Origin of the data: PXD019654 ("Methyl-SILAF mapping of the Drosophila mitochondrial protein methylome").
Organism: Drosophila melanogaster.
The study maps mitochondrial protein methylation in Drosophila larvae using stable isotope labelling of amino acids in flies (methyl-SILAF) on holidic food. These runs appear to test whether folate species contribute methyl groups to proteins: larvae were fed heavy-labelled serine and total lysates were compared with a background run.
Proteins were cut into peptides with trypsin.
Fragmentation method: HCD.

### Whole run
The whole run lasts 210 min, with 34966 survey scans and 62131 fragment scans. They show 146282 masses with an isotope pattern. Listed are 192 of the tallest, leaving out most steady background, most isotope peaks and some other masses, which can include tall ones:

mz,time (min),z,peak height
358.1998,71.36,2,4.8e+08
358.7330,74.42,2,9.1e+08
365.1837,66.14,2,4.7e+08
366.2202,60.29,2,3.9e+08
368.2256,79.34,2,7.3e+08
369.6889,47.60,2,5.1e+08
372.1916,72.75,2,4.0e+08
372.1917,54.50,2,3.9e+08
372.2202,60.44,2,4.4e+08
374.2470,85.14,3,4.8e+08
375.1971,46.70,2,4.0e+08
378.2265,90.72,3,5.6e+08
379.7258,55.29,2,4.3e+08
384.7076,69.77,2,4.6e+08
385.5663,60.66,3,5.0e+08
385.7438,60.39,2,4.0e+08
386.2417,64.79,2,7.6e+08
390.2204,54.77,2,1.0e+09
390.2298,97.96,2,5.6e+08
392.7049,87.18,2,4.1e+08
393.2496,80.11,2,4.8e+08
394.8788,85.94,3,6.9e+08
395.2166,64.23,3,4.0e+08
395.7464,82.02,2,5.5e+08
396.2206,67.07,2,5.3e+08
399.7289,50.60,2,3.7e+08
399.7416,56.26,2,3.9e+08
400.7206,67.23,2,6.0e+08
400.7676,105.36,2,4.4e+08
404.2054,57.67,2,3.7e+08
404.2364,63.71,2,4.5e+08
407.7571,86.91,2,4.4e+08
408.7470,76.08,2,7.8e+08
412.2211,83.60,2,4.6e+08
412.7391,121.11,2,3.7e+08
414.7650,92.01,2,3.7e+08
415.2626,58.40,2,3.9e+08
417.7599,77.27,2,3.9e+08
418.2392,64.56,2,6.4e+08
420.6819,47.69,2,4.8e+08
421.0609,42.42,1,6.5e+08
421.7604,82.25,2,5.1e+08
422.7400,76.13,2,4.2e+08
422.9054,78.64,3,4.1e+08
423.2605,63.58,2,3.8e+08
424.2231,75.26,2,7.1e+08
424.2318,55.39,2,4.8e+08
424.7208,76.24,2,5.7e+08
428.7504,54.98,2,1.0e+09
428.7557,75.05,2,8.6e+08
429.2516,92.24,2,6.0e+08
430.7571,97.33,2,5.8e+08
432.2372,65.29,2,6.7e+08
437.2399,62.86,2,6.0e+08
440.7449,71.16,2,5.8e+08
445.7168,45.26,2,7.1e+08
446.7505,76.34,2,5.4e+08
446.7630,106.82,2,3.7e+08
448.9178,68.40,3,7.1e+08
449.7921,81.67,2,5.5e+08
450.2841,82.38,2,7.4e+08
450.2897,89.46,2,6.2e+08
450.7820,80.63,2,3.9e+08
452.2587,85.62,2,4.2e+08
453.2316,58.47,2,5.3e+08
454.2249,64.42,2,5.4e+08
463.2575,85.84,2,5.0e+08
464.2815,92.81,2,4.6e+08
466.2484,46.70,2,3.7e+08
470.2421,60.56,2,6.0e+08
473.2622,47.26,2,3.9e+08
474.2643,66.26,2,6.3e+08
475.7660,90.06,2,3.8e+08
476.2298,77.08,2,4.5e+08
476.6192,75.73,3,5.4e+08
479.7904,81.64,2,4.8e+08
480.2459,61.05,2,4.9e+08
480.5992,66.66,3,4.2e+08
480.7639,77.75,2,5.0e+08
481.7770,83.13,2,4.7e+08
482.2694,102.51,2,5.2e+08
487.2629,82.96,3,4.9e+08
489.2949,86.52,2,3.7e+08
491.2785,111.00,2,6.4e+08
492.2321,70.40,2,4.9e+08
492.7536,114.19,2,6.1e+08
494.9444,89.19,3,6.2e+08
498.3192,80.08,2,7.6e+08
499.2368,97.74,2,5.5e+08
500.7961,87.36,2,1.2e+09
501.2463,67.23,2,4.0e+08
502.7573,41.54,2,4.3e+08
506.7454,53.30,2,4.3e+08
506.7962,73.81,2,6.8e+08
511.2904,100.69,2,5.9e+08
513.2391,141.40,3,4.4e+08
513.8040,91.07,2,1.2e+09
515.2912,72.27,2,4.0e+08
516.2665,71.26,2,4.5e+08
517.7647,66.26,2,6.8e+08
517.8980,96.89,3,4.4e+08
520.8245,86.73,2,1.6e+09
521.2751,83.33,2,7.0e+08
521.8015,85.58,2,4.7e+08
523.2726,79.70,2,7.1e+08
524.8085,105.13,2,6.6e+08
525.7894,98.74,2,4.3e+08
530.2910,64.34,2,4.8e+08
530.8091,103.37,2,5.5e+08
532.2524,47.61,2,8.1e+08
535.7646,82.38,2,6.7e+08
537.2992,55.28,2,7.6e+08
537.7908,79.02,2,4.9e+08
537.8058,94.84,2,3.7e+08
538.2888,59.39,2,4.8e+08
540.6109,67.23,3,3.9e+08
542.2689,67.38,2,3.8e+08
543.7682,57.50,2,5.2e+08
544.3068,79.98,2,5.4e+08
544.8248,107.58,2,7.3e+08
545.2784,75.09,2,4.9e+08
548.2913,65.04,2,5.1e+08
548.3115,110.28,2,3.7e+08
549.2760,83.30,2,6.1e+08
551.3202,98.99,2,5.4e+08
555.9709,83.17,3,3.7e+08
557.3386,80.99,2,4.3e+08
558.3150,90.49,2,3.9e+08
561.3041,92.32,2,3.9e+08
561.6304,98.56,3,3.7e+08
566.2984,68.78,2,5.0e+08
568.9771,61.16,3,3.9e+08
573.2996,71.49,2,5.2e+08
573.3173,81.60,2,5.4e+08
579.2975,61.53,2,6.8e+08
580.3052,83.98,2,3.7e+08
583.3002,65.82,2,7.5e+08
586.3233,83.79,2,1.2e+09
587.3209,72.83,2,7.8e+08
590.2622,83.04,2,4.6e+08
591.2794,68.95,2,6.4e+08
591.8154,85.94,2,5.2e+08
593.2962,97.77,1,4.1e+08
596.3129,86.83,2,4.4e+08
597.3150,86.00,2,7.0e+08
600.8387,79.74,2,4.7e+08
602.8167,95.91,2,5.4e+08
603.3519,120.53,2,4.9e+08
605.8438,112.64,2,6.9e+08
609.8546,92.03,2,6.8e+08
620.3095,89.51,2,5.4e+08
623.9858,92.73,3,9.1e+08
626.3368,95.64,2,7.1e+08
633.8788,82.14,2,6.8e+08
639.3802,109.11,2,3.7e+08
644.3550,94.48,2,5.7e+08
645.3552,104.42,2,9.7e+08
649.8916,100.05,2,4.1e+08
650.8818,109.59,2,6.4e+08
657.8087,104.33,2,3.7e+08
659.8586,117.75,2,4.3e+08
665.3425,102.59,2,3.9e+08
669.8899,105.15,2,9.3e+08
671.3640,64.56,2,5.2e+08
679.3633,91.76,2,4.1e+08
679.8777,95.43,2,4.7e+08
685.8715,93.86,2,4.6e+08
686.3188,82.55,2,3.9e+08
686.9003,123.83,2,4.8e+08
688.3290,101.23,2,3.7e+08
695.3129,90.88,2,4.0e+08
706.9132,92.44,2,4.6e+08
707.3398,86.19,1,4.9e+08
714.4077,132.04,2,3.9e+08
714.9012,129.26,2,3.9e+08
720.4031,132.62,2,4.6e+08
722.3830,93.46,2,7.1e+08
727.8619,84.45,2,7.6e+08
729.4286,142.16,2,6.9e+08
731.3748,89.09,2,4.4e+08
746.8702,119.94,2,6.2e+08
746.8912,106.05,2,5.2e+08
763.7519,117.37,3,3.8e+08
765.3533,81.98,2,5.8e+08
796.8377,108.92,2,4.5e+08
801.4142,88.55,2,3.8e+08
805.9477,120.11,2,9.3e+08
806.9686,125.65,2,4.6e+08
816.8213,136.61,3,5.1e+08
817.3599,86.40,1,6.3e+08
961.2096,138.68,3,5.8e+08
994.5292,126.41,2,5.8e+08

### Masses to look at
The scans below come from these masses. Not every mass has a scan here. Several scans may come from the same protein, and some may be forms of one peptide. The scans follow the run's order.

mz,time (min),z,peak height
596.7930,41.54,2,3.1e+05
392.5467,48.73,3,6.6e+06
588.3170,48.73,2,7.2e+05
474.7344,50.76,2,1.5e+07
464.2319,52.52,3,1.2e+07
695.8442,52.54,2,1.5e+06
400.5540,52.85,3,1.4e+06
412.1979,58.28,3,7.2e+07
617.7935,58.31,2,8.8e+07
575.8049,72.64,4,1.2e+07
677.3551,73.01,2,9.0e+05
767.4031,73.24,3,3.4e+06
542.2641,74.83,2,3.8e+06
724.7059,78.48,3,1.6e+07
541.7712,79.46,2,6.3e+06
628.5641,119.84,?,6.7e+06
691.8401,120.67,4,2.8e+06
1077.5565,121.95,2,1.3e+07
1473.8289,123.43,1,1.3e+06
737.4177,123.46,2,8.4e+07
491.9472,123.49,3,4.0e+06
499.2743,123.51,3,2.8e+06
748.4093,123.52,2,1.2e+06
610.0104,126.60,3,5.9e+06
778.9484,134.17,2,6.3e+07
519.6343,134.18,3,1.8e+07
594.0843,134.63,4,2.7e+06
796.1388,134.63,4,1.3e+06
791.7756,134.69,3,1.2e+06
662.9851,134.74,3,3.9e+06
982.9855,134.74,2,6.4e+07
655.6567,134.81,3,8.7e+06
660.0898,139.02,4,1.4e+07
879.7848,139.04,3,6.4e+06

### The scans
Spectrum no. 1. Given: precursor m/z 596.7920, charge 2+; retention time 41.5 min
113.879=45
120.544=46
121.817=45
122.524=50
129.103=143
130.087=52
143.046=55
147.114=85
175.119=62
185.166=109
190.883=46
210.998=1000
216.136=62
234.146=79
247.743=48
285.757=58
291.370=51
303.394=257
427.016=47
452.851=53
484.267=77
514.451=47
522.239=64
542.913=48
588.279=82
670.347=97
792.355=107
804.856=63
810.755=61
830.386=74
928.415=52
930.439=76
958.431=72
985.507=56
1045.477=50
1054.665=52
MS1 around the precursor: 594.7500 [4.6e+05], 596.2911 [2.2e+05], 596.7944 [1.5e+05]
First choice: RAQQWC[Carbamidomethyl]QSK via the M+1 peak [99%]
Protein: Ras-related protein Rab7 (Rab7, O76742)
Fragment ions:
147.114 y1
234.146 y2
522.239 y4
484.267 b4
670.347 b5
830.386 b6
958.431 b7
1045.477 b8
129.103 y1-H2O
130.087 y1-NH3
216.136 y2-H2O
930.439 a7

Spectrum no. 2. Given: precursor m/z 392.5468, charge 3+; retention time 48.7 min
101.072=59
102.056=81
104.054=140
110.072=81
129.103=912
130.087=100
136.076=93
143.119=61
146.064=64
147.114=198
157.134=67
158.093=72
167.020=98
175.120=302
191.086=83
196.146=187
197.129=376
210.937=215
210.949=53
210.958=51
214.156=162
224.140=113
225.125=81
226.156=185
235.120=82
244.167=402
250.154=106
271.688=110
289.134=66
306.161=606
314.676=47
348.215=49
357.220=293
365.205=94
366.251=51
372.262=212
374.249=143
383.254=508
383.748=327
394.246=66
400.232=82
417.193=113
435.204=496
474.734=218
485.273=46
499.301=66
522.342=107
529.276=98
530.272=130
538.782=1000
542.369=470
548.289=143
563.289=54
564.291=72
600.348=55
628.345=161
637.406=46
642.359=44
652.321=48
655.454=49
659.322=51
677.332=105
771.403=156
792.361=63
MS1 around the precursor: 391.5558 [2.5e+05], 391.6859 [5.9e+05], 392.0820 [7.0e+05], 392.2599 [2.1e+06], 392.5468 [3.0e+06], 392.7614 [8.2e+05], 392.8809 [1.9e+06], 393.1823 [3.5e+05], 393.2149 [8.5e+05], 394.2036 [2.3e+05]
First choice: VKRDEIEMR [99%]
Protein: NADH dehydrogenase [ubiquinone] 1 alpha subcomplex subunit 13 (ND-B16.6, Q9W402)
Fragment ions:
175.120 y1
306.161 y2
435.204 y3
548.289 y4
677.332 y5
792.361 y6
474.734 y7^2
538.782 y8^2
499.301 b4
250.154 b4^2
628.345 b5
314.676 b5^2
158.093 y1-NH3
289.134 y2-NH3
417.193 y3-H2O
659.322 y5-H2O
600.348 a5
400.232 KRD internal
529.276 KRDE internal
102.056 immonium E
104.054 immonium M
Probable co-eluting peptide: QLGLKPK/2 at m/z 392.26, with y1 147.114, y2 244.167, y3 372.262, y5 542.369, b6 637.406, y6 655.454

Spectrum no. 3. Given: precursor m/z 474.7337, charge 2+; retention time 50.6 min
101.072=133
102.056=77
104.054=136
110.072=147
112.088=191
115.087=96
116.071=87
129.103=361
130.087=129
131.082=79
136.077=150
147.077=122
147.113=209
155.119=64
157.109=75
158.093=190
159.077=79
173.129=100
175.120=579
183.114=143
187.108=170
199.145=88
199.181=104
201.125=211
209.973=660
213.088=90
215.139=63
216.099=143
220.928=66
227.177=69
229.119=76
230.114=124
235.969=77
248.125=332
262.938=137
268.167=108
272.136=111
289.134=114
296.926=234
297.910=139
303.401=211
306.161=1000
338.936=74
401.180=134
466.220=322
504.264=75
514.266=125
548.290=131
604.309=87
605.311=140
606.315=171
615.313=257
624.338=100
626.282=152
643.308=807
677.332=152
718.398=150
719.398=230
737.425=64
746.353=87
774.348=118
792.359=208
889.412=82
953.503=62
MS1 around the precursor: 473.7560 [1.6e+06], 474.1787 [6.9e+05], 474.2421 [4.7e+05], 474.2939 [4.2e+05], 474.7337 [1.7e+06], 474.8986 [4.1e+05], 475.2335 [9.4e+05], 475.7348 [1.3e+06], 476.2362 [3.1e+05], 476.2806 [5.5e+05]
Compared with scan 2, this peptide measures about 227.17 Da lighter. Shared peaks include scan 2's y1, y2, y4, y5 and y6. Shifted by that mass: scan 2's b4 to 272.136 (b2 here), b5 to 401.180 (b3 here).
First choice: RDEIEMR [99%]
Protein: NADH dehydrogenase [ubiquinone] 1 alpha subcomplex subunit 13 (ND-B16.6, Q9W402)
Fragment ions:
175.120 y1
306.161 y2
548.290 y4
677.332 y5
792.359 y6
272.136 b2
401.180 b3
514.266 b4
643.308 b5
774.348 b6
157.109 y1-H2O
158.093 y1-NH3
289.134 y2-NH3
626.282 b5-NH3
615.313 a5
746.353 a6
466.220 precursor-NH3^2
102.056 immonium E
104.054 immonium M
112.088 immonium R-NH3

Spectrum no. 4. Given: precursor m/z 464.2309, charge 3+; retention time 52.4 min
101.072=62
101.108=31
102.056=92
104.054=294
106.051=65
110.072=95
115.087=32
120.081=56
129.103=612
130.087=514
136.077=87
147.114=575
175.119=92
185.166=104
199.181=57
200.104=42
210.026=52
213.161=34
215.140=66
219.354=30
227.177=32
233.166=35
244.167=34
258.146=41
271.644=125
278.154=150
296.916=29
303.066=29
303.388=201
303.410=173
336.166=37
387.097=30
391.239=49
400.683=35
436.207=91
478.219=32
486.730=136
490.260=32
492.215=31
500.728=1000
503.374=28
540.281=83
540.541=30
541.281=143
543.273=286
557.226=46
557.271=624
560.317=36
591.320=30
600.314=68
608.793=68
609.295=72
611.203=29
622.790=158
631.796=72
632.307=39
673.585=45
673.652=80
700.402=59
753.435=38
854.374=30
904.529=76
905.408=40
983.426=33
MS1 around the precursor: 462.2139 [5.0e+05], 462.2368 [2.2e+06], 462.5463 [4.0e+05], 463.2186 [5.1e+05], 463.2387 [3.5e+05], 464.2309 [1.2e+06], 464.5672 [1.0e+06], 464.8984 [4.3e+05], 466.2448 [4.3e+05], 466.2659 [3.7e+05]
First choice: RNRDEEAELMK [99%]
Protein: NADH dehydrogenase [ubiquinone] 1 alpha subcomplex subunit 13 (ND-B16.6, Q9W402)
Fragment ions:
147.114 y1
278.154 y2
391.239 y3
591.320 y5
271.644 b4^2
336.166 b5^2
400.683 b6^2
436.207 b7^2
500.728 b8^2
557.271 b9^2
622.790 b10^2
129.103 y1-H2O
130.087 y1-NH3
608.793 y10-H2O^2
854.374 b7-NH3
983.426 b8-NH3
492.215 b8-NH3^2
101.108 immonium K
102.056 immonium E
104.054 immonium M
609.295 y10-H2O^2 13C

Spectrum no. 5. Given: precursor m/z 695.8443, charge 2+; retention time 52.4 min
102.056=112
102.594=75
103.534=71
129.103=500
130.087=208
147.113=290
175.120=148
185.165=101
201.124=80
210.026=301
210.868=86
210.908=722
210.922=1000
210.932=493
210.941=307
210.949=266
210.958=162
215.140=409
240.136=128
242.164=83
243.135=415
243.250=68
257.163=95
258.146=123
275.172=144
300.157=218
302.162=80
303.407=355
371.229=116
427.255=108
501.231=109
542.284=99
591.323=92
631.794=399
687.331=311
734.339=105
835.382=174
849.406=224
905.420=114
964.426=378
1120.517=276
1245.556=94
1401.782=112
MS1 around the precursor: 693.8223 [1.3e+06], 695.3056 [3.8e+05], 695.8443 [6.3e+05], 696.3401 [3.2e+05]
First choice: RNRDEEAELMK [99%]
Protein: NADH dehydrogenase [ubiquinone] 1 alpha subcomplex subunit 13 (ND-B16.6, Q9W402)
Fragment ions:
147.113 y1
591.323 y5
849.406 y7
964.426 y8
1120.517 y9
427.255 b3
542.284 b4
129.103 y1-H2O
130.087 y1-NH3
687.331 precursor-NH3^2
102.056 immonium E

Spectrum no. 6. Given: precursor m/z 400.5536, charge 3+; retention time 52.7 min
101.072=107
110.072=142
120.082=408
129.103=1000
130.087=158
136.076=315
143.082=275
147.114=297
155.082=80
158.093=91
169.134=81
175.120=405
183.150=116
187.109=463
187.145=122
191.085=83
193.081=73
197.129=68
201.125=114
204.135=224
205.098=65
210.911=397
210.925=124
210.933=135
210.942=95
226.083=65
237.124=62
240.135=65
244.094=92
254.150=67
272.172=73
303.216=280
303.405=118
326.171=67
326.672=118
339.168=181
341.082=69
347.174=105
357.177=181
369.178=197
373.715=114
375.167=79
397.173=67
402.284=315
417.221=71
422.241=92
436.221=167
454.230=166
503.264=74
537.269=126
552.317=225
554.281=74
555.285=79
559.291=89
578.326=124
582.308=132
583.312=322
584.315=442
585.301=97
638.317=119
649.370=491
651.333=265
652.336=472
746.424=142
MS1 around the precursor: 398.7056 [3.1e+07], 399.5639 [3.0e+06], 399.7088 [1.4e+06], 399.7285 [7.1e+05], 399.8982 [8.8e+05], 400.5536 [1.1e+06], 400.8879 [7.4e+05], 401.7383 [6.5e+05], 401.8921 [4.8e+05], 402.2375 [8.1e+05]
First choice: QDLPPPGGYKK [99%]
Protein: NADH dehydrogenase [ubiquinone] 1 alpha subcomplex subunit 13 (ND-B16.6, Q9W402)
Fragment ions:
147.114 y1
552.317 y5
649.370 y6
746.424 y7
373.715 y7^2
422.241 y8^2
244.094 b2
357.177 b3
454.230 b4
129.103 y1-H2O
130.087 y1-NH3
226.083 b2-H2O
339.168 b3-H2O
436.221 b4-H2O
101.072 a1
326.171 DLP internal
375.167 PGGY internal
503.264 PGGYK internal
136.076 immonium Y

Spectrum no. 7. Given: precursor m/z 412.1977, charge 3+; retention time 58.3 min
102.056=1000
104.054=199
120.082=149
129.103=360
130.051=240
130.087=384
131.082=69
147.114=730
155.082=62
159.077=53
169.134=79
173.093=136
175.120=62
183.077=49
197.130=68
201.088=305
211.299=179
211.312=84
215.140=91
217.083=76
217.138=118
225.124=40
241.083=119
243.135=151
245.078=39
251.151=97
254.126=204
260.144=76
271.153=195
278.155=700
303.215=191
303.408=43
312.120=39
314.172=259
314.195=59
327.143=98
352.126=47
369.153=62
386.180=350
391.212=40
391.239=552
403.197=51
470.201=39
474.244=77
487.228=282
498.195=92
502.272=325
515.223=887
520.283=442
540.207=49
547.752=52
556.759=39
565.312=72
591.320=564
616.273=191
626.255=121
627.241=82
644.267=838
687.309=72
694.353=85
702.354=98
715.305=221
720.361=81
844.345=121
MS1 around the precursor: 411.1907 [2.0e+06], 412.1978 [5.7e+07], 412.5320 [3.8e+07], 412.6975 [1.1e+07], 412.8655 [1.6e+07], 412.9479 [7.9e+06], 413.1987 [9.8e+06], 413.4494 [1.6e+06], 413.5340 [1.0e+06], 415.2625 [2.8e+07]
Relative to scan 4, this peptide measures about 156.10 Da lighter. Recurring here: that scan's y1, y2, y3 and y5.
First choice: NRDEEAELMK [99%]
Protein: NADH dehydrogenase [ubiquinone] 1 alpha subcomplex subunit 13 (ND-B16.6, Q9W402)
Fragment ions:
147.114 y1
278.155 y2
391.239 y3
520.283 y4
591.320 y5
720.361 y6
271.153 b2
386.180 b3
515.223 b4
644.267 b5
715.305 b6
844.345 b7
129.103 y1-H2O
130.087 y1-NH3
260.144 y2-H2O
502.272 y4-H2O
702.354 y6-H2O
254.126 b2-NH3
369.153 b3-NH3
498.195 b4-NH3
626.255 b5-H2O
627.241 b5-NH3
487.228 a4
616.273 a5
687.309 a6
173.093 EA-CO internal
183.077 EA-H2O internal
201.088 EA internal
215.140 EL-CO internal
217.083 DE-CO internal
225.124 EL-H2O internal
243.135 EL internal
245.078 DE internal
314.172 AEL internal
102.056 immonium E
104.054 immonium M

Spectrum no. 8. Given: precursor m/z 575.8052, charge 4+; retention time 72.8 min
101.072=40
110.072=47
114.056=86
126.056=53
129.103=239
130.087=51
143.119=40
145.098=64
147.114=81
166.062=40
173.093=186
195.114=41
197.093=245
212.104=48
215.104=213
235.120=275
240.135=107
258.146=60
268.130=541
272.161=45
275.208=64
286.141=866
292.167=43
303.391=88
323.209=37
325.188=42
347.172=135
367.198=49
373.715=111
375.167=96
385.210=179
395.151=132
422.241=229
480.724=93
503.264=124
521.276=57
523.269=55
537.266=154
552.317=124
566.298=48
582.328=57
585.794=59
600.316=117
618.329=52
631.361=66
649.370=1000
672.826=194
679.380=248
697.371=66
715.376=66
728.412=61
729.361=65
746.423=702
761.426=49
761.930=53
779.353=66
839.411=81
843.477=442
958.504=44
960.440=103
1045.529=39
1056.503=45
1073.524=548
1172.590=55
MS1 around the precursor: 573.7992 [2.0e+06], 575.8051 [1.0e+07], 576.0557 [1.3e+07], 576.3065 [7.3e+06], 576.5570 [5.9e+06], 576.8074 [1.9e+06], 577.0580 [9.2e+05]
Compared with scan 6, the neutral mass is about 1100.55 Da heavier. Recurring here: scan 6's y1, y5, y6, y7, y7^2 and y8^2.
First choice: [Acetyl]-ATAVPHC[Carbamidomethyl]PPKQDLPPPGGYKK [99%]
Protein: NADH dehydrogenase [ubiquinone] 1 alpha subcomplex subunit 13 (ND-B16.6, Q9W402)
Fragment ions:
147.114 y1
275.208 y2
552.317 y5
649.370 y6
325.188 y6^2
746.423 y7
373.715 y7^2
843.477 y8
422.241 y8^2
761.426 y14^2
958.504 y17^2
114.056 b1
215.104 b2
286.141 b3
385.210 b4
779.353 b7
672.826 b12^2
729.361 b13^2
129.103 y1-H2O
130.087 y1-NH3
197.093 b2-H2O
268.130 b3-H2O
367.198 b4-H2O
258.146 a3
145.098 TA-CO internal
173.093 TA internal
195.114 PP internal
212.104 PGG internal
235.120 PH internal
272.161 TAV internal
292.167 YK internal
323.209 PPK internal
375.167 PGGY internal
395.151 PHC[Carbamidomethyl] internal
503.264 PGGYK internal
566.298 PPKQD internal
582.328 PKQDL internal
600.316 PPGGYK internal
679.380 PPKQDL internal
101.072 immonium Q
110.072 immonium H
761.930 y14^2 13C

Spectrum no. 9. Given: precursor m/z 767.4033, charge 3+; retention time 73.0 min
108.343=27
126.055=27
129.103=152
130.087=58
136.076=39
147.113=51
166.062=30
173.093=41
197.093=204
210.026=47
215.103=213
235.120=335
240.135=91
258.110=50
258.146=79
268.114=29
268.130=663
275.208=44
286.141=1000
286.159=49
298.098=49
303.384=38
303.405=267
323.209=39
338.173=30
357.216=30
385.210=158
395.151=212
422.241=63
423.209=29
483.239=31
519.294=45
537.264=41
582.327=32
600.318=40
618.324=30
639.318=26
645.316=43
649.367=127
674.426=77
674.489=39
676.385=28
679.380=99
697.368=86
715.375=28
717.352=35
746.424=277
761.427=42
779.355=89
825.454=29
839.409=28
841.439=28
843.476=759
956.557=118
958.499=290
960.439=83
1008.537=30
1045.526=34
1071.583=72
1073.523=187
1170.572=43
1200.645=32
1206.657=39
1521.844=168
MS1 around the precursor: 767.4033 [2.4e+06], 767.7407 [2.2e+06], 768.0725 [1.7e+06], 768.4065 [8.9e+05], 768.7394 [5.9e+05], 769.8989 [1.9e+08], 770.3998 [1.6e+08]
The same neutral mass as scan 8, at another charge and at about the same time. Recurring here: that scan's y1, y2, y6, y7, y8, y8^2, y14^2 and y17^2.
First choice: [Acetyl]-ATAVPHC[Carbamidomethyl]PPKQDLPPPGGYKK [99%]
Protein: NADH dehydrogenase [ubiquinone] 1 alpha subcomplex subunit 13 (ND-B16.6, Q9W402)
Fragment ions:
147.113 y1
275.208 y2
649.367 y6
746.424 y7
843.476 y8
422.241 y8^2
956.557 y9
1071.583 y10
1521.844 y14
761.427 y14^2
841.439 y15^2
958.499 y17^2
215.103 b2
286.141 b3
385.210 b4
779.355 b7
129.103 y1-H2O
130.087 y1-NH3
197.093 b2-H2O
268.130 b3-H2O
258.146 a3
357.216 a4
173.093 TA internal
235.120 PH internal
298.098 HC[Carbamidomethyl] internal
323.209 PPK internal
395.151 PHC[Carbamidomethyl] internal
483.239 C[Carbamidomethyl]PPK internal
582.327 PKQDL internal
600.318 PPGGYK internal
679.380 PPKQDL internal
717.352 PHC[Carbamidomethyl]PPK internal
136.076 immonium Y

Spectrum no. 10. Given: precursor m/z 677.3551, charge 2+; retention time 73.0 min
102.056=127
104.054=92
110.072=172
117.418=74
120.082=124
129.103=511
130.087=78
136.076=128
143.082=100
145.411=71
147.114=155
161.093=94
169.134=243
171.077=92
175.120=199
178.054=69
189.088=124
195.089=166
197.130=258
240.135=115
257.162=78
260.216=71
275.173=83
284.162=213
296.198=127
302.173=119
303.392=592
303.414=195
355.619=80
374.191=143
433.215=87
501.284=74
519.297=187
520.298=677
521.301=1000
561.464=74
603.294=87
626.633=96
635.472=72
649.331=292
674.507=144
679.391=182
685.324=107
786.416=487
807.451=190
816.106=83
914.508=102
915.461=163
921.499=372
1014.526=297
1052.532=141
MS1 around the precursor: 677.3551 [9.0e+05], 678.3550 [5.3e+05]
First choice: TSLMNQYVNKR [99%]
Protein: Ras-related protein Rab7 (Rab7, O76742)
Fragment ions:
175.120 y1
679.391 y5
807.451 y6
921.499 y7
1052.532 y8
189.088 b2
302.173 b3
433.215 b4
171.077 b2-H2O
284.162 b3-H2O
161.093 a2
104.054 immonium M
136.076 immonium Y

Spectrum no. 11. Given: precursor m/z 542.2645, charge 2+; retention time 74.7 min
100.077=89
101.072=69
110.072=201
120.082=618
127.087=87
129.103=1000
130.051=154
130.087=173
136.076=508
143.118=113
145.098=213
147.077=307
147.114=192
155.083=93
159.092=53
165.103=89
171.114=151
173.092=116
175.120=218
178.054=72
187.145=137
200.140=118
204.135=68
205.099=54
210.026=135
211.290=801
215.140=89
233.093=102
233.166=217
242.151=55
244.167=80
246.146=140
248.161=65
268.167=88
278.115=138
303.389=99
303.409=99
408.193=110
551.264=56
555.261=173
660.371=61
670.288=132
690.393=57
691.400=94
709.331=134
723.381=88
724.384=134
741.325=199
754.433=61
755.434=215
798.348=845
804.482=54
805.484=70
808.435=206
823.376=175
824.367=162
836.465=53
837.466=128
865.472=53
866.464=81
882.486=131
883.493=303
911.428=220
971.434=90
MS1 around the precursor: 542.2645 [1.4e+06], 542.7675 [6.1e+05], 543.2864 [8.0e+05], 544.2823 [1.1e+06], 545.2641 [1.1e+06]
First choice: ATIGADFC[Carbamidomethyl]TK [99%]
Protein: Ras-related protein Rab7 (Rab7, O76742)
Fragment ions:
147.114 y1
248.161 y2
408.193 y3
555.261 y4
670.288 y5
741.325 y6
798.348 y7
911.428 y8
173.092 b2
129.103 y1-H2O
130.087 y1-NH3
155.083 b2-H2O
268.167 b3-H2O
145.098 a2
242.151 IGA internal
120.082 immonium F

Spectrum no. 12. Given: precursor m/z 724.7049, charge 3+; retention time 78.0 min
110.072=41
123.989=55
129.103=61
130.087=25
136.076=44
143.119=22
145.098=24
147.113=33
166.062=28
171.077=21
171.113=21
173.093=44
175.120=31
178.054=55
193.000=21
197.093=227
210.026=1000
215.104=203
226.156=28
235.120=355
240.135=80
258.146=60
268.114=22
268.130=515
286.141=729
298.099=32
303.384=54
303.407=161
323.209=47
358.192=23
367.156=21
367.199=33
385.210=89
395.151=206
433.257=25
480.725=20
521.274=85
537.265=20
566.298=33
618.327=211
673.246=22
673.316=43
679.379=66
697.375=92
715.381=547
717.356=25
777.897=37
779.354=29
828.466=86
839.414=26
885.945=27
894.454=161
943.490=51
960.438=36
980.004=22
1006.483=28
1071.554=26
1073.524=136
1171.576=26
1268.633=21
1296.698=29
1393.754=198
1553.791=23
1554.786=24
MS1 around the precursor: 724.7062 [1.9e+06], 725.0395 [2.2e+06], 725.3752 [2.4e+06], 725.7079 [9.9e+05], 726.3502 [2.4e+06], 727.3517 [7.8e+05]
Against scan 9, this peptide measures about 128.10 Da lighter. The peaks in common include that scan's b2, b3, b4, b7 and y1. Shifted by that mass, divided by the ion's charge: scan 9's y6 to 521.274 (y5 here), y7 to 618.327 (y6 here), y8 to 715.381 (y7 here), y8^2 to 358.192 (y7^2 here), y9 to 828.466 (y8 here).
First choice: [Acetyl]-ATAVPHC[Carbamidomethyl]PPKQDLPPPGGYK [99%]
Protein: NADH dehydrogenase [ubiquinone] 1 alpha subcomplex subunit 13 (ND-B16.6, Q9W402)
Fragment ions:
147.113 y1
367.199 y3
521.274 y5
618.327 y6
715.381 y7
358.192 y7^2
828.466 y8
943.490 y9
1071.554 y10
1296.698 y12
1393.754 y13
697.375 y13^2
1553.791 y14
894.454 y16^2
215.104 b2
286.141 b3
385.210 b4
779.354 b7
1554.786 b14
777.897 b14^2
129.103 y1-H2O
130.087 y1-NH3
885.945 y16-NH3^2
197.093 b2-H2O
268.130 b3-H2O
258.146 a3
143.119 AV-CO internal
145.098 TA-CO internal
171.113 AV internal
173.093 TA internal
226.156 PK internal
235.120 PH internal
298.099 HC[Carbamidomethyl] internal
323.209 PPK internal
395.151 PHC[Carbamidomethyl] internal
566.298 PPKQD internal
679.379 PPKQDL internal
717.356 PHC[Carbamidomethyl]PPK internal
110.072 immonium H
136.076 immonium Y

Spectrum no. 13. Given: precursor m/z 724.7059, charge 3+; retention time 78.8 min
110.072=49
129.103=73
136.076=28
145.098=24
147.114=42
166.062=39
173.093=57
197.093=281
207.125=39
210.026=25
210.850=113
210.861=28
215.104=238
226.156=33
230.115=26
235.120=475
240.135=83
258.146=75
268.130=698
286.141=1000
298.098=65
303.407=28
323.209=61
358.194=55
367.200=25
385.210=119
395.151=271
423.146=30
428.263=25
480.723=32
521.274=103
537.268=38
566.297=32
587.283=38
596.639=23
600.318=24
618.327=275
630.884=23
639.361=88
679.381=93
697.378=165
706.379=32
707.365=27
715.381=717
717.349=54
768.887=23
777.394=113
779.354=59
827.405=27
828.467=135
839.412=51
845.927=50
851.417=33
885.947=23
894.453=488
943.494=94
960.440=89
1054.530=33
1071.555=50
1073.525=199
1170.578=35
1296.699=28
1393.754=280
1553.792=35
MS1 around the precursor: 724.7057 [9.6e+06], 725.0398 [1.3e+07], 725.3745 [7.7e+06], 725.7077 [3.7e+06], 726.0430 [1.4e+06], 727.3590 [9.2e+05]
The same precursor as scan 12. Recurring here: scan 12's y8, y9, y10, y12, y13, y13^2, y14 and y16^2.
First choice: [Acetyl]-ATAVPHC[Carbamidomethyl]PPKQDLPPPGGYK [99%]
Protein: NADH dehydrogenase [ubiquinone] 1 alpha subcomplex subunit 13 (ND-B16.6, Q9W402)
Fragment ions:
147.114 y1
367.200 y3
521.274 y5
618.327 y6
715.381 y7
358.194 y7^2
828.467 y8
943.494 y9
1071.555 y10
1296.699 y12
1393.754 y13
697.378 y13^2
1553.792 y14
777.394 y14^2
845.927 y15^2
894.453 y16^2
215.104 b2
286.141 b3
385.210 b4
779.354 b7
129.103 y1-H2O
1054.530 y10-NH3
885.947 y16-NH3^2
197.093 b2-H2O
268.130 b3-H2O
768.887 b14-H2O^2
258.146 a3
145.098 TA-CO internal
173.093 TA internal
207.125 PH-CO internal
226.156 PK internal
235.120 PH internal
298.098 HC[Carbamidomethyl] internal
323.209 PPK internal
395.151 PHC[Carbamidomethyl] internal
566.297 PPKQD internal
679.381 PPKQDL internal
717.349 PHC[Carbamidomethyl]PPK internal
110.072 immonium H
136.076 immonium Y

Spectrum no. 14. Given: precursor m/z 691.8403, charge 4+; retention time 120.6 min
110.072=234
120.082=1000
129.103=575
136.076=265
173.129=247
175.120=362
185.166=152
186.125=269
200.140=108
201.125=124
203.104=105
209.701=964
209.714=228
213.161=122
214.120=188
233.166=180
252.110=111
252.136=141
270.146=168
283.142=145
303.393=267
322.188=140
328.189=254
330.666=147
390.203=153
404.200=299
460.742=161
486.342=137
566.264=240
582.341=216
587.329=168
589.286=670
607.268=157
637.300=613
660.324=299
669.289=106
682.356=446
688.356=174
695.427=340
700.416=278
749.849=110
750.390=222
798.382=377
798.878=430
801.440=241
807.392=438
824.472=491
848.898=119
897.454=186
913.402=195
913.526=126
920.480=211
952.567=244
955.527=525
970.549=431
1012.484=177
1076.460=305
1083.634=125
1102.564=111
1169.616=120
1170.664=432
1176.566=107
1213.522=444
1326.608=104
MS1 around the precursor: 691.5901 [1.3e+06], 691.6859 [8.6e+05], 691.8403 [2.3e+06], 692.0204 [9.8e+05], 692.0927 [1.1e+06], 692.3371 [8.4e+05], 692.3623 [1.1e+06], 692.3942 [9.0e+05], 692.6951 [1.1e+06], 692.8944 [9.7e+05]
First choice: not identified

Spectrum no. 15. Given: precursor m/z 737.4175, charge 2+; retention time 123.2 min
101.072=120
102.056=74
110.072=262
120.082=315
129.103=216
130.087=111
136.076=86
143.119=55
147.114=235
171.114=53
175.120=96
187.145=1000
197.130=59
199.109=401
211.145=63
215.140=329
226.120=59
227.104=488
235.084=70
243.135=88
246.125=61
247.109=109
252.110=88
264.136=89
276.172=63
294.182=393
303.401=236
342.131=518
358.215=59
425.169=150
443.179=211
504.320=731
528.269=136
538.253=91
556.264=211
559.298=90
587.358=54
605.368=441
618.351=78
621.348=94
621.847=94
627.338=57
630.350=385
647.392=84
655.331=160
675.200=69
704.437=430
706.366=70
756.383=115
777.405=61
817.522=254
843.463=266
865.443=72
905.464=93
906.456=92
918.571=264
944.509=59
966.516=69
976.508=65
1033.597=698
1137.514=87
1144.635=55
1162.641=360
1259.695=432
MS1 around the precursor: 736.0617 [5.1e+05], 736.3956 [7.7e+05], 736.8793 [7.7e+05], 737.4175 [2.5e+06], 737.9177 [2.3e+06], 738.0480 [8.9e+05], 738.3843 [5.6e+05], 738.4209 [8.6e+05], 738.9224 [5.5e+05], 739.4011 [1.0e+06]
First choice: TLPEDTLVTPIFK [99%]
Protein: NADH dehydrogenase [ubiquinone] 1 alpha subcomplex subunit 13 (ND-B16.6, Q9W402)
Fragment ions:
147.114 y1
294.182 y2
504.320 y4
605.368 y5
704.437 y6
817.522 y7
918.571 y8
1033.597 y9
1162.641 y10
1259.695 y11
630.350 y11^2
215.140 b2
556.264 b5
129.103 y1-H2O
130.087 y1-NH3
276.172 y2-H2O
587.358 y5-H2O
1144.635 y10-H2O
621.348 y11-H2O^2
197.130 b2-H2O
538.253 b5-H2O
187.145 a2
528.269 a5
171.114 TP-CO internal
199.109 TP internal
211.145 LP internal
227.104 PE internal
342.131 PED internal
358.215 PIF internal
443.179 PEDT internal
655.331 PEDTLV internal
102.056 immonium E
120.082 immonium F
621.847 y11-H2O^2 13C

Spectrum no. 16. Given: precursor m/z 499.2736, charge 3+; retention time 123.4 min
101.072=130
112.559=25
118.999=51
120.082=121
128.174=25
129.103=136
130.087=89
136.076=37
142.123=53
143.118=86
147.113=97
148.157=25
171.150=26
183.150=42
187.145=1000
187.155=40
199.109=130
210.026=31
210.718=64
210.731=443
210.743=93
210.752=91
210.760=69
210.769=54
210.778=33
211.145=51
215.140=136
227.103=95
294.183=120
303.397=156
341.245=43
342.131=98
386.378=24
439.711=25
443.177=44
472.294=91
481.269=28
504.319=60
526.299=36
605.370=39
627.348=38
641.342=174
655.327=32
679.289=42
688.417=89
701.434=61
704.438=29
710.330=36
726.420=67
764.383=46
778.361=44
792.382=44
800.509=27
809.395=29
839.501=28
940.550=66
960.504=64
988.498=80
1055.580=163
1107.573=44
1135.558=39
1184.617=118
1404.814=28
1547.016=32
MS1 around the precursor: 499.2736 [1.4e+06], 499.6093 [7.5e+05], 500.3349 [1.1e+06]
Against scan 15, the neutral mass is about 21.98 Da heavier. Shared peaks include that scan's b2, y1, y2, y4, y5 and y6. Moved by the same mass, divided by the ion's charge: scan 15's y9 to 1055.580, y10 to 1184.617, y11^2 to 641.342.
First choice: TLPEDTLVTPIFK and a sodium ion in place of a proton (+21.982 Da), position not fixed by the fragments [90%]
Protein: NADH dehydrogenase [ubiquinone] 1 alpha subcomplex subunit 13 (ND-B16.6, Q9W402)
Fragment ions:
147.113 y1
294.183 y2
504.319 y4
605.370 y5
704.438 y6
1055.580 y9
1184.617 y10
641.342 y11^2
215.140 b2
679.289 b6
792.382 b7
129.103 y1-H2O
130.087 y1-NH3
187.145 a2
764.383 a7
183.150 LP-CO internal
199.109 TP internal
211.145 LP internal
227.103 PE internal
120.082 immonium F

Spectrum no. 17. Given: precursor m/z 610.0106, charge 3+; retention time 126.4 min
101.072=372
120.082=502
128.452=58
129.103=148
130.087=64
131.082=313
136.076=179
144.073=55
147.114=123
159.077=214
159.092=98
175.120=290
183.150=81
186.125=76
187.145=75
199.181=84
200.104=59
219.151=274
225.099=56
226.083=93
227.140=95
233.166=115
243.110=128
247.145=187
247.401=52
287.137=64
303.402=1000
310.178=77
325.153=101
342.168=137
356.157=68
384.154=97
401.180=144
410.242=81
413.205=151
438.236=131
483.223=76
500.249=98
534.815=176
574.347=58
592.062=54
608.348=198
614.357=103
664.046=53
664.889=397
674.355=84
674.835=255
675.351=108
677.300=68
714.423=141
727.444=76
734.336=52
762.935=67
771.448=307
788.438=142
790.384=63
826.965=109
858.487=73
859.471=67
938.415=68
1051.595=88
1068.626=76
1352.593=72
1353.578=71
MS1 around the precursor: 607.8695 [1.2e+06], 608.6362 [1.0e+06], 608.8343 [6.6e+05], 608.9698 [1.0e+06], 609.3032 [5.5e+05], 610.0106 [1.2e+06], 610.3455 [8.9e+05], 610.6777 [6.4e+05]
First choice: SAQNVIFPILVAERDR [99%]
Protein: NADH dehydrogenase [ubiquinone] 1 alpha subcomplex subunit 13 (ND-B16.6, Q9W402)
Fragment ions:
175.120 y1
858.487 y7
1068.626 y9
534.815 y9^2
608.348 y10^2
664.889 y11^2
714.423 y12^2
771.448 y13^2
159.077 b2
287.137 b3
401.180 b4
500.249 b5
1051.595 y9-NH3
762.935 y13-NH3^2
826.965 y14-NH3^2
384.154 b4-NH3
483.223 b5-NH3
131.082 a2
101.072 immonium Q
120.082 immonium F

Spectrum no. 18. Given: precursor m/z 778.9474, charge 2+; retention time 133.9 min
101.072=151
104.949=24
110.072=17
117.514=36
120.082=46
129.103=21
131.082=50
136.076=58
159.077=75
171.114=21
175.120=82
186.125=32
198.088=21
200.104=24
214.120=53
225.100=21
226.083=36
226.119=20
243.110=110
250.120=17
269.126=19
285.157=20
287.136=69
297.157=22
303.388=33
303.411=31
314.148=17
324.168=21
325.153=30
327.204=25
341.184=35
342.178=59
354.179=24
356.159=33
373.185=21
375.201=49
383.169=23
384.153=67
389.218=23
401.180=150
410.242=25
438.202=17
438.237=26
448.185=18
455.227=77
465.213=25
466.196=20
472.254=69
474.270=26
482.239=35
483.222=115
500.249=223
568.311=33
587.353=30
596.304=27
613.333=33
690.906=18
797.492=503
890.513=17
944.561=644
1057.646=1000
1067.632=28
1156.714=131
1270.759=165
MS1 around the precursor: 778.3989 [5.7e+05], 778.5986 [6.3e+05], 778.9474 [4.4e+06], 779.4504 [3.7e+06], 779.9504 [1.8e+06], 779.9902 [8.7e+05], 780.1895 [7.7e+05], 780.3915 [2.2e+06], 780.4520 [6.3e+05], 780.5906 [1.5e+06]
Against scan 17, this peptide measures about 271.13 Da lighter. Recurring here: scan 17's b2, b3, b4, b5 and y1. Moved by the same mass: scan 17's y7 to 587.353 (y5 here), y9 to 797.492 (y7 here).
First choice: SAQNVIFPILVAER [99%]
Protein: NADH dehydrogenase [ubiquinone] 1 alpha subcomplex subunit 13 (ND-B16.6, Q9W402)
Fragment ions:
175.120 y1
375.201 y3
474.270 y4
587.353 y5
797.492 y7
944.561 y8
1057.646 y9
1156.714 y10
1270.759 y11
159.077 b2
287.136 b3
401.180 b4
500.249 b5
613.333 b6
690.906 y12-H2O^2
269.126 b3-H2O
383.169 b4-H2O
384.153 b4-NH3
482.239 b5-H2O
483.222 b5-NH3
596.304 b6-NH3
131.082 a2
373.185 a4
472.254 a5
171.114 VA internal
186.125 NV-CO internal
200.104 AQ internal
214.120 NV internal
243.110 QN internal
314.148 AQN internal
327.204 NVI internal
342.178 QNV internal
101.072 immonium Q
120.082 immonium F

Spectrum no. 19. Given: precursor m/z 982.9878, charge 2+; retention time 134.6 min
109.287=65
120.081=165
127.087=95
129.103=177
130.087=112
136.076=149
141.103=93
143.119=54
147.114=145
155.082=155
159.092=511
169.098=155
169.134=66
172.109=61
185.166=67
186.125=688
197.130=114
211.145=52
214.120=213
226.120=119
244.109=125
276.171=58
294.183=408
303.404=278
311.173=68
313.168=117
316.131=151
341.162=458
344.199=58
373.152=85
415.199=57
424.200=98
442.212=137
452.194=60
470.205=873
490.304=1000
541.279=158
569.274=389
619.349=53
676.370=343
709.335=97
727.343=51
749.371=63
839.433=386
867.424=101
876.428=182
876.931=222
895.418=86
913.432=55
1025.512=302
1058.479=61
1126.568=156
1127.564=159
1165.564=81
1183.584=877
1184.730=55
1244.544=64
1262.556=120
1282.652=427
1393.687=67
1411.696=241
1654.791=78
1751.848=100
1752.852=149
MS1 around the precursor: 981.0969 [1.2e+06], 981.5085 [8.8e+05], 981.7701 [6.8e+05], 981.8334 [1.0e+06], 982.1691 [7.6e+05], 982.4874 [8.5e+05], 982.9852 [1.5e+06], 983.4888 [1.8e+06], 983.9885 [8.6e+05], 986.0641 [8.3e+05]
First choice: NVPGWEVGTWYGEPVFK [99%]
Protein: NADH dehydrogenase [ubiquinone] 1 alpha subcomplex subunit 13 (ND-B16.6, Q9W402)
Fragment ions:
147.114 y1
294.183 y2
490.304 y4
619.349 y5
676.370 y6
839.433 y7
1025.512 y8
1126.568 y9
1183.584 y10
1282.652 y11
1411.696 y12
1654.791 y14
1751.848 y15
876.428 y15^2
214.120 b2
311.173 b3
129.103 y1-H2O
130.087 y1-NH3
276.171 y2-H2O
1165.564 y10-H2O
1393.687 y12-H2O
867.424 y15-H2O^2
186.125 a2
127.087 PG-CO internal
155.082 PG internal
169.134 VP-CO internal
197.130 VP internal
244.109 GW internal
316.131 WE internal
341.162 PGW internal
344.199 PVF internal
373.152 GWE internal
415.199 WEV internal
470.205 PGWE internal
569.274 PGWEV internal
120.081 immonium F
136.076 immonium Y
159.092 immonium W
876.931 y15^2 13C
1127.564 y9 13C
1752.852 y15 13C

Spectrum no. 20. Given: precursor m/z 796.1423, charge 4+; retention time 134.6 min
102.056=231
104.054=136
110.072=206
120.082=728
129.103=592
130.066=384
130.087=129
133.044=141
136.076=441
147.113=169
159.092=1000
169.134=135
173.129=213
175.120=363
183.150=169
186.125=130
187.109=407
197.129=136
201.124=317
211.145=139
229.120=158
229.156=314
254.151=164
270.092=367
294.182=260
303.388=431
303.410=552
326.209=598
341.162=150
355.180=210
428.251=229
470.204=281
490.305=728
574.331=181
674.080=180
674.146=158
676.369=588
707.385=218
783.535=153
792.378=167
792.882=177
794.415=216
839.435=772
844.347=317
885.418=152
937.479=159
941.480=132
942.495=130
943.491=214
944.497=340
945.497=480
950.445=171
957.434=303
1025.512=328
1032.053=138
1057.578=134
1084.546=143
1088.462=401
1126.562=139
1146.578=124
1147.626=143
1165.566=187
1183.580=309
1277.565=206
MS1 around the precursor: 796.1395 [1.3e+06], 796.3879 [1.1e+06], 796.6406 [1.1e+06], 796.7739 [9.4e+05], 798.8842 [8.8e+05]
First choice: NRDEEAELMKNVPGWEVGTWYGEPVFK via the M+1 peak [98%]
Protein: NADH dehydrogenase [ubiquinone] 1 alpha subcomplex subunit 13 (ND-B16.6, Q9W402)
Fragment ions:
147.113 y1
294.182 y2
197.129 y3^2
490.305 y4
676.369 y6
839.435 y7
1025.512 y8
1126.562 y9
1183.580 y10
844.347 b7
957.434 b8
1088.462 b9
792.378 b14^2
885.418 b15^2
129.103 y1-H2O
130.087 y1-NH3
1165.566 y10-H2O
201.124 EV-CO internal
229.120 EV internal
254.151 VPG internal
341.162 PGW internal
470.204 PGWE internal
102.056 immonium E
104.054 immonium M
120.082 immonium F
136.076 immonium Y
159.092 immonium W
792.882 b14^2 13C

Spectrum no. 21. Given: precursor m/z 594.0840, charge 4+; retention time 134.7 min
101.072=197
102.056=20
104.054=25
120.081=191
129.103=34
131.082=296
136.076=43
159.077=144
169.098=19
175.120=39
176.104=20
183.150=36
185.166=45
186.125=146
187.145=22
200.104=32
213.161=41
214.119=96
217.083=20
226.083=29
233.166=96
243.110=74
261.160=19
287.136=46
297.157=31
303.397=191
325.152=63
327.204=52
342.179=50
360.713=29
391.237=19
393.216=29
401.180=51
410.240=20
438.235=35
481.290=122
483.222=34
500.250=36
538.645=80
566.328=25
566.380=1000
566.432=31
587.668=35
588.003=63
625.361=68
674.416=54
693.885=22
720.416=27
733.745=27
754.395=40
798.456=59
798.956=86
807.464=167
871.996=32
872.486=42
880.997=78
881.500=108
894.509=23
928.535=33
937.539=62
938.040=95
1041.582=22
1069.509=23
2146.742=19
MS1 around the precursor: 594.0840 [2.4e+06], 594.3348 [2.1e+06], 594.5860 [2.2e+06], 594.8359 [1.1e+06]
Compared with scan 17, the neutral mass is about 545.30 Da heavier. Shared peaks include scan 17's b2, b3, b4, b5 and y1. Moved by the same mass, divided by the ion's charge: that scan's y9^2 to 807.464 (y13^2 here), y10^2 to 880.997 (y14^2 here), y11^2 to 937.539 (y15^2 here).
First choice: SAQNVIFPILVAERDREFLR [90%]
Protein: NADH dehydrogenase [ubiquinone] 1 alpha subcomplex subunit 13 (ND-B16.6, Q9W402)
Fragment ions:
175.120 y1
720.416 y5
360.713 y5^2
807.464 y13^2
538.645 y13^3
880.997 y14^2
587.668 y14^3
937.539 y15^2
625.361 y15^3
159.077 b2
287.136 b3
401.180 b4
500.250 b5
733.745 b19^3
693.885 y11-NH3^2
798.456 y13-H2O^2
798.956 y13-NH3^2
871.996 y14-H2O^2
872.486 y14-NH3^2
928.535 y15-H2O^2
483.222 b5-NH3
131.082 a2
327.204 NVI internal
342.179 QNV internal
101.072 immonium Q
102.056 immonium E
120.081 immonium F
588.003 y14^3 13C
881.500 y14^2 13C
938.040 y15^2 13C

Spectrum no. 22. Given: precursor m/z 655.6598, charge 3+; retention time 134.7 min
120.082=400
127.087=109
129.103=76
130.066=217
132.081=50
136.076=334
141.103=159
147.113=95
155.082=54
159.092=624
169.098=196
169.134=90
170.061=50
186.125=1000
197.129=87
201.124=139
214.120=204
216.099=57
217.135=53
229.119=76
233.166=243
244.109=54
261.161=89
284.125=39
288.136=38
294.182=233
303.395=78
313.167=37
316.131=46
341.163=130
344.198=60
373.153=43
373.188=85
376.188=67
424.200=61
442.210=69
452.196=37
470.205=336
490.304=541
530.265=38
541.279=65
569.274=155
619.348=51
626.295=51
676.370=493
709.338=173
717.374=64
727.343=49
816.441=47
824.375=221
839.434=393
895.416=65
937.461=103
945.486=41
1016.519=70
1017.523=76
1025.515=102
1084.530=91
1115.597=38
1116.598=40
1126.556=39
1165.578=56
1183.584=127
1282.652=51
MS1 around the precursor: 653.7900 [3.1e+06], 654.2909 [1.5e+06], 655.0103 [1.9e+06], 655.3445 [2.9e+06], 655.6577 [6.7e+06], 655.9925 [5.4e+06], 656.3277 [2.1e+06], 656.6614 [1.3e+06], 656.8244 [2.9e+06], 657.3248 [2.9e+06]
Same neutral mass as scan 19, in a different charge state and at about the same time. The peaks in common include scan 19's y4, y5, y6, y7, y8, y9, y10 and y11.
First choice: NVPGWEVGTWYGEPVFK [99%]
Protein: NADH dehydrogenase [ubiquinone] 1 alpha subcomplex subunit 13 (ND-B16.6, Q9W402)
Fragment ions:
147.113 y1
294.182 y2
197.129 y3^2
490.304 y4
619.348 y5
676.370 y6
839.434 y7
1025.515 y8
1126.556 y9
1183.584 y10
1282.652 y11
214.120 b2
129.103 y1-H2O
1165.578 y10-H2O
186.125 a2
127.087 PG-CO internal
155.082 PG internal
201.124 EV-CO internal
229.119 EV internal
244.109 GW internal
284.125 GEP internal
288.136 TW internal
316.131 WE internal
341.163 PGW internal
344.198 PVF internal
373.153 GWE internal
470.205 PGWE internal
569.274 PGWEV internal
626.295 PGWEVG internal
120.082 immonium F
136.076 immonium Y
159.092 immonium W

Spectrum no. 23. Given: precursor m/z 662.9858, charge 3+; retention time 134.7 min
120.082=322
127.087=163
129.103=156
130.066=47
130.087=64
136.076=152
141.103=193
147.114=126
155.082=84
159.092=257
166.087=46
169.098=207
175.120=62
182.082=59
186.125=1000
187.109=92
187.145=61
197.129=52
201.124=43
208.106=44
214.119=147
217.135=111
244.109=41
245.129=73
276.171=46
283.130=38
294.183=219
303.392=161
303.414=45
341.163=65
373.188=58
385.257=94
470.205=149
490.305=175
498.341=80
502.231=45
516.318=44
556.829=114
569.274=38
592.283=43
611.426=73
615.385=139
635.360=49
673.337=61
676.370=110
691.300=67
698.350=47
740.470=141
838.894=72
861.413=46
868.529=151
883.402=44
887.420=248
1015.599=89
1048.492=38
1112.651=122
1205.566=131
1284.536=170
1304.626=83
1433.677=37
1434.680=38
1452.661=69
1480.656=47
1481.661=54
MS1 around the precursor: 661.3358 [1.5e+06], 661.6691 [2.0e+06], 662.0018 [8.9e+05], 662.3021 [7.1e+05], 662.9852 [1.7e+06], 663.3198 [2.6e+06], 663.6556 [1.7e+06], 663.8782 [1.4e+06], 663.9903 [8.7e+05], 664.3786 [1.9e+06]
Relative to scan 19, this peptide measures about 21.97 Da heavier. Recurring here: scan 19's b2, y1, y2 and y4. Moved by the same mass: scan 19's y6 to 698.350, y7 to 861.413, y10 to 1205.566, y11 to 1304.626, y12 to 1433.677.
First choice: NVPGWEVGTWYGEPVFK with a sodium ion in place of a proton (+21.982 Da) (unlocalised) [90%]
Protein: NADH dehydrogenase [ubiquinone] 1 alpha subcomplex subunit 13 (ND-B16.6, Q9W402)
Fragment ions:
147.114 y1
294.183 y2
197.129 y3^2
490.305 y4
698.350 y6
861.413 y7
1205.566 y10
1304.626 y11
1433.677 y12
838.894 y14^2
887.420 y15^2
214.119 b2
129.103 y1-H2O
130.087 y1-NH3
276.171 y2-H2O
341.163 y6-NH3^2
186.125 a2
127.087 PG-CO internal
155.082 PG internal
244.109 GW internal
470.205 PGWE internal
569.274 PGWEV internal
120.082 immonium F
136.076 immonium Y
159.092 immonium W
1434.680 y12 13C

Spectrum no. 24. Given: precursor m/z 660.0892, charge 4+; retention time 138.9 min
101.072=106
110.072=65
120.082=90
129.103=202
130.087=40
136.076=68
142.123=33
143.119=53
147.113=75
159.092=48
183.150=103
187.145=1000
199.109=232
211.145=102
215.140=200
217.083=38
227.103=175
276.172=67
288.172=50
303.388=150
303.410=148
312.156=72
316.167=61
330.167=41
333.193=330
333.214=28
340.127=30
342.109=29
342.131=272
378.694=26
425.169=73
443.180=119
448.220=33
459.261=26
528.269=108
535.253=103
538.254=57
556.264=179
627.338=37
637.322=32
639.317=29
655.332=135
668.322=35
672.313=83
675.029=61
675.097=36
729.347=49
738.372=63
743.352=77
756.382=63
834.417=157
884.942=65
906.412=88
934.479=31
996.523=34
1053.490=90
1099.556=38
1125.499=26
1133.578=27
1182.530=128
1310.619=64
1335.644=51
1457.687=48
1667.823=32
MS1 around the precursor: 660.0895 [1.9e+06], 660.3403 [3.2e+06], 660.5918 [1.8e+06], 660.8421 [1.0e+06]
Compared with scan 15, this peptide measures about 1163.51 Da heavier. Shared peaks include that scan's b2, b5 and y1. Moved by the same mass: that scan's y2 to 1457.687 (y11 here), y4 to 1667.823 (y13 here).
First choice: TLPEDTLVTPIFKEFYAHSDWK [99%]
Protein: NADH dehydrogenase [ubiquinone] 1 alpha subcomplex subunit 13 (ND-B16.6, Q9W402)
Fragment ions:
147.113 y1
333.193 y2
448.220 y3
535.253 y4
672.313 y5
743.352 y6
906.412 y7
1053.490 y8
1182.530 y9
1310.619 y10
1457.687 y11
729.347 y11^2
1667.823 y13
834.417 y13^2
884.942 y14^2
934.479 y15^2
215.140 b2
556.264 b5
129.103 y1-H2O
130.087 y1-NH3
316.167 y2-NH3
538.254 b5-H2O
187.145 a2
528.269 a5
183.150 LP-CO internal
199.109 TP internal
211.145 LP internal
217.083 DT internal
227.103 PE internal
276.172 FK internal
312.156 DTL-H2O internal
330.167 DTL internal
340.127 HSD internal
342.131 PED internal
443.180 PEDT internal
459.261 TPIF internal
655.332 PEDTLV internal
110.072 immonium H
120.082 immonium F
136.076 immonium Y
159.092 immonium W

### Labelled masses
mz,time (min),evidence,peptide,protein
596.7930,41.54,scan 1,RAQQWC[Carbamidomethyl]QSK via the M+1 peak,Rab7
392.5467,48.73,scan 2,VKRDEIEMR,ND-B16.6
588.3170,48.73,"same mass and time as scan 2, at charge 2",VKRDEIEMR,ND-B16.6
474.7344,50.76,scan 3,RDEIEMR,ND-B16.6
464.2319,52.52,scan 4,RNRDEEAELMK,ND-B16.6
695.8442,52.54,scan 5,RNRDEEAELMK,ND-B16.6
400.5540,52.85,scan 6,QDLPPPGGYKK,ND-B16.6
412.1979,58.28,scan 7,NRDEEAELMK,ND-B16.6
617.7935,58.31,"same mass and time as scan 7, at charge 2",NRDEEAELMK,ND-B16.6
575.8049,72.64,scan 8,[Acetyl]-ATAVPHC[Carbamidomethyl]PPKQDLPPPGGYKK,ND-B16.6
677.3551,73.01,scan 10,TSLMNQYVNKR,Rab7
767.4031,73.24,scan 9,[Acetyl]-ATAVPHC[Carbamidomethyl]PPKQDLPPPGGYKK,ND-B16.6
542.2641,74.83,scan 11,ATIGADFC[Carbamidomethyl]TK,Rab7
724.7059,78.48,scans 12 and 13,[Acetyl]-ATAVPHC[Carbamidomethyl]PPKQDLPPPGGYK,ND-B16.6
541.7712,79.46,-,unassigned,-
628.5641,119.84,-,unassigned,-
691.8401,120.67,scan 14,unassigned,-
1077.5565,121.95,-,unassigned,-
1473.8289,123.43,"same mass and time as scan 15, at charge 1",TLPEDTLVTPIFK,ND-B16.6
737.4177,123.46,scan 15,TLPEDTLVTPIFK,ND-B16.6
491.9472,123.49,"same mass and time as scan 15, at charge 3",TLPEDTLVTPIFK,ND-B16.6
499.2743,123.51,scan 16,TLPEDTLVTPIFK with a sodium ion in place of a proton (+21.982 Da) (unlocalised),ND-B16.6
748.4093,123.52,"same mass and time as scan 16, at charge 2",TLPEDTLVTPIFK + a sodium ion in place of a proton (+21.982 Da) (site open),ND-B16.6
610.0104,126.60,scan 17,SAQNVIFPILVAERDR,ND-B16.6
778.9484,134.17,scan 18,SAQNVIFPILVAER,ND-B16.6
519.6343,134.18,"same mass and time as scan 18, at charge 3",SAQNVIFPILVAER,ND-B16.6
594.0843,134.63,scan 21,SAQNVIFPILVAERDREFLR,ND-B16.6
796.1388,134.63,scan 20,NRDEEAELMKNVPGWEVGTWYGEPVFK via the M+1 peak,ND-B16.6
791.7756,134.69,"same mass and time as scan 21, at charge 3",SAQNVIFPILVAERDREFLR,ND-B16.6
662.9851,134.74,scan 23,"NVPGWEVGTWYGEPVFK and a sodium ion in place of a proton (+21.982 Da), position not fixed by the fragments",ND-B16.6
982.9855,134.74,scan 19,NVPGWEVGTWYGEPVFK,ND-B16.6
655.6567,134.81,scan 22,NVPGWEVGTWYGEPVFK,ND-B16.6
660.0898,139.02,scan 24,TLPEDTLVTPIFKEFYAHSDWK,ND-B16.6
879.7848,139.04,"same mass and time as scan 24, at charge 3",TLPEDTLVTPIFKEFYAHSDWK,ND-B16.6

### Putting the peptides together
- Scans 1, 10 and 11: 3 peptides of Ras-related protein Rab7 (Rab7, O76742). These scans cover residues 22-32, 39-48 and 138-146 of its 207 residues.
- Scans 2, 3, 4, 5, 6, 7, 8, 9, 12, 13, 15, 16, 17, 18, 19, 20, 21, 22, 23 and 24: 14 peptides of NADH dehydrogenase [ubiquinone] 1 alpha subcomplex subunit 13 (ND-B16.6, Q9W402). These scans cover residues 2-22, 61-89 and 93-142 of its 154 residues.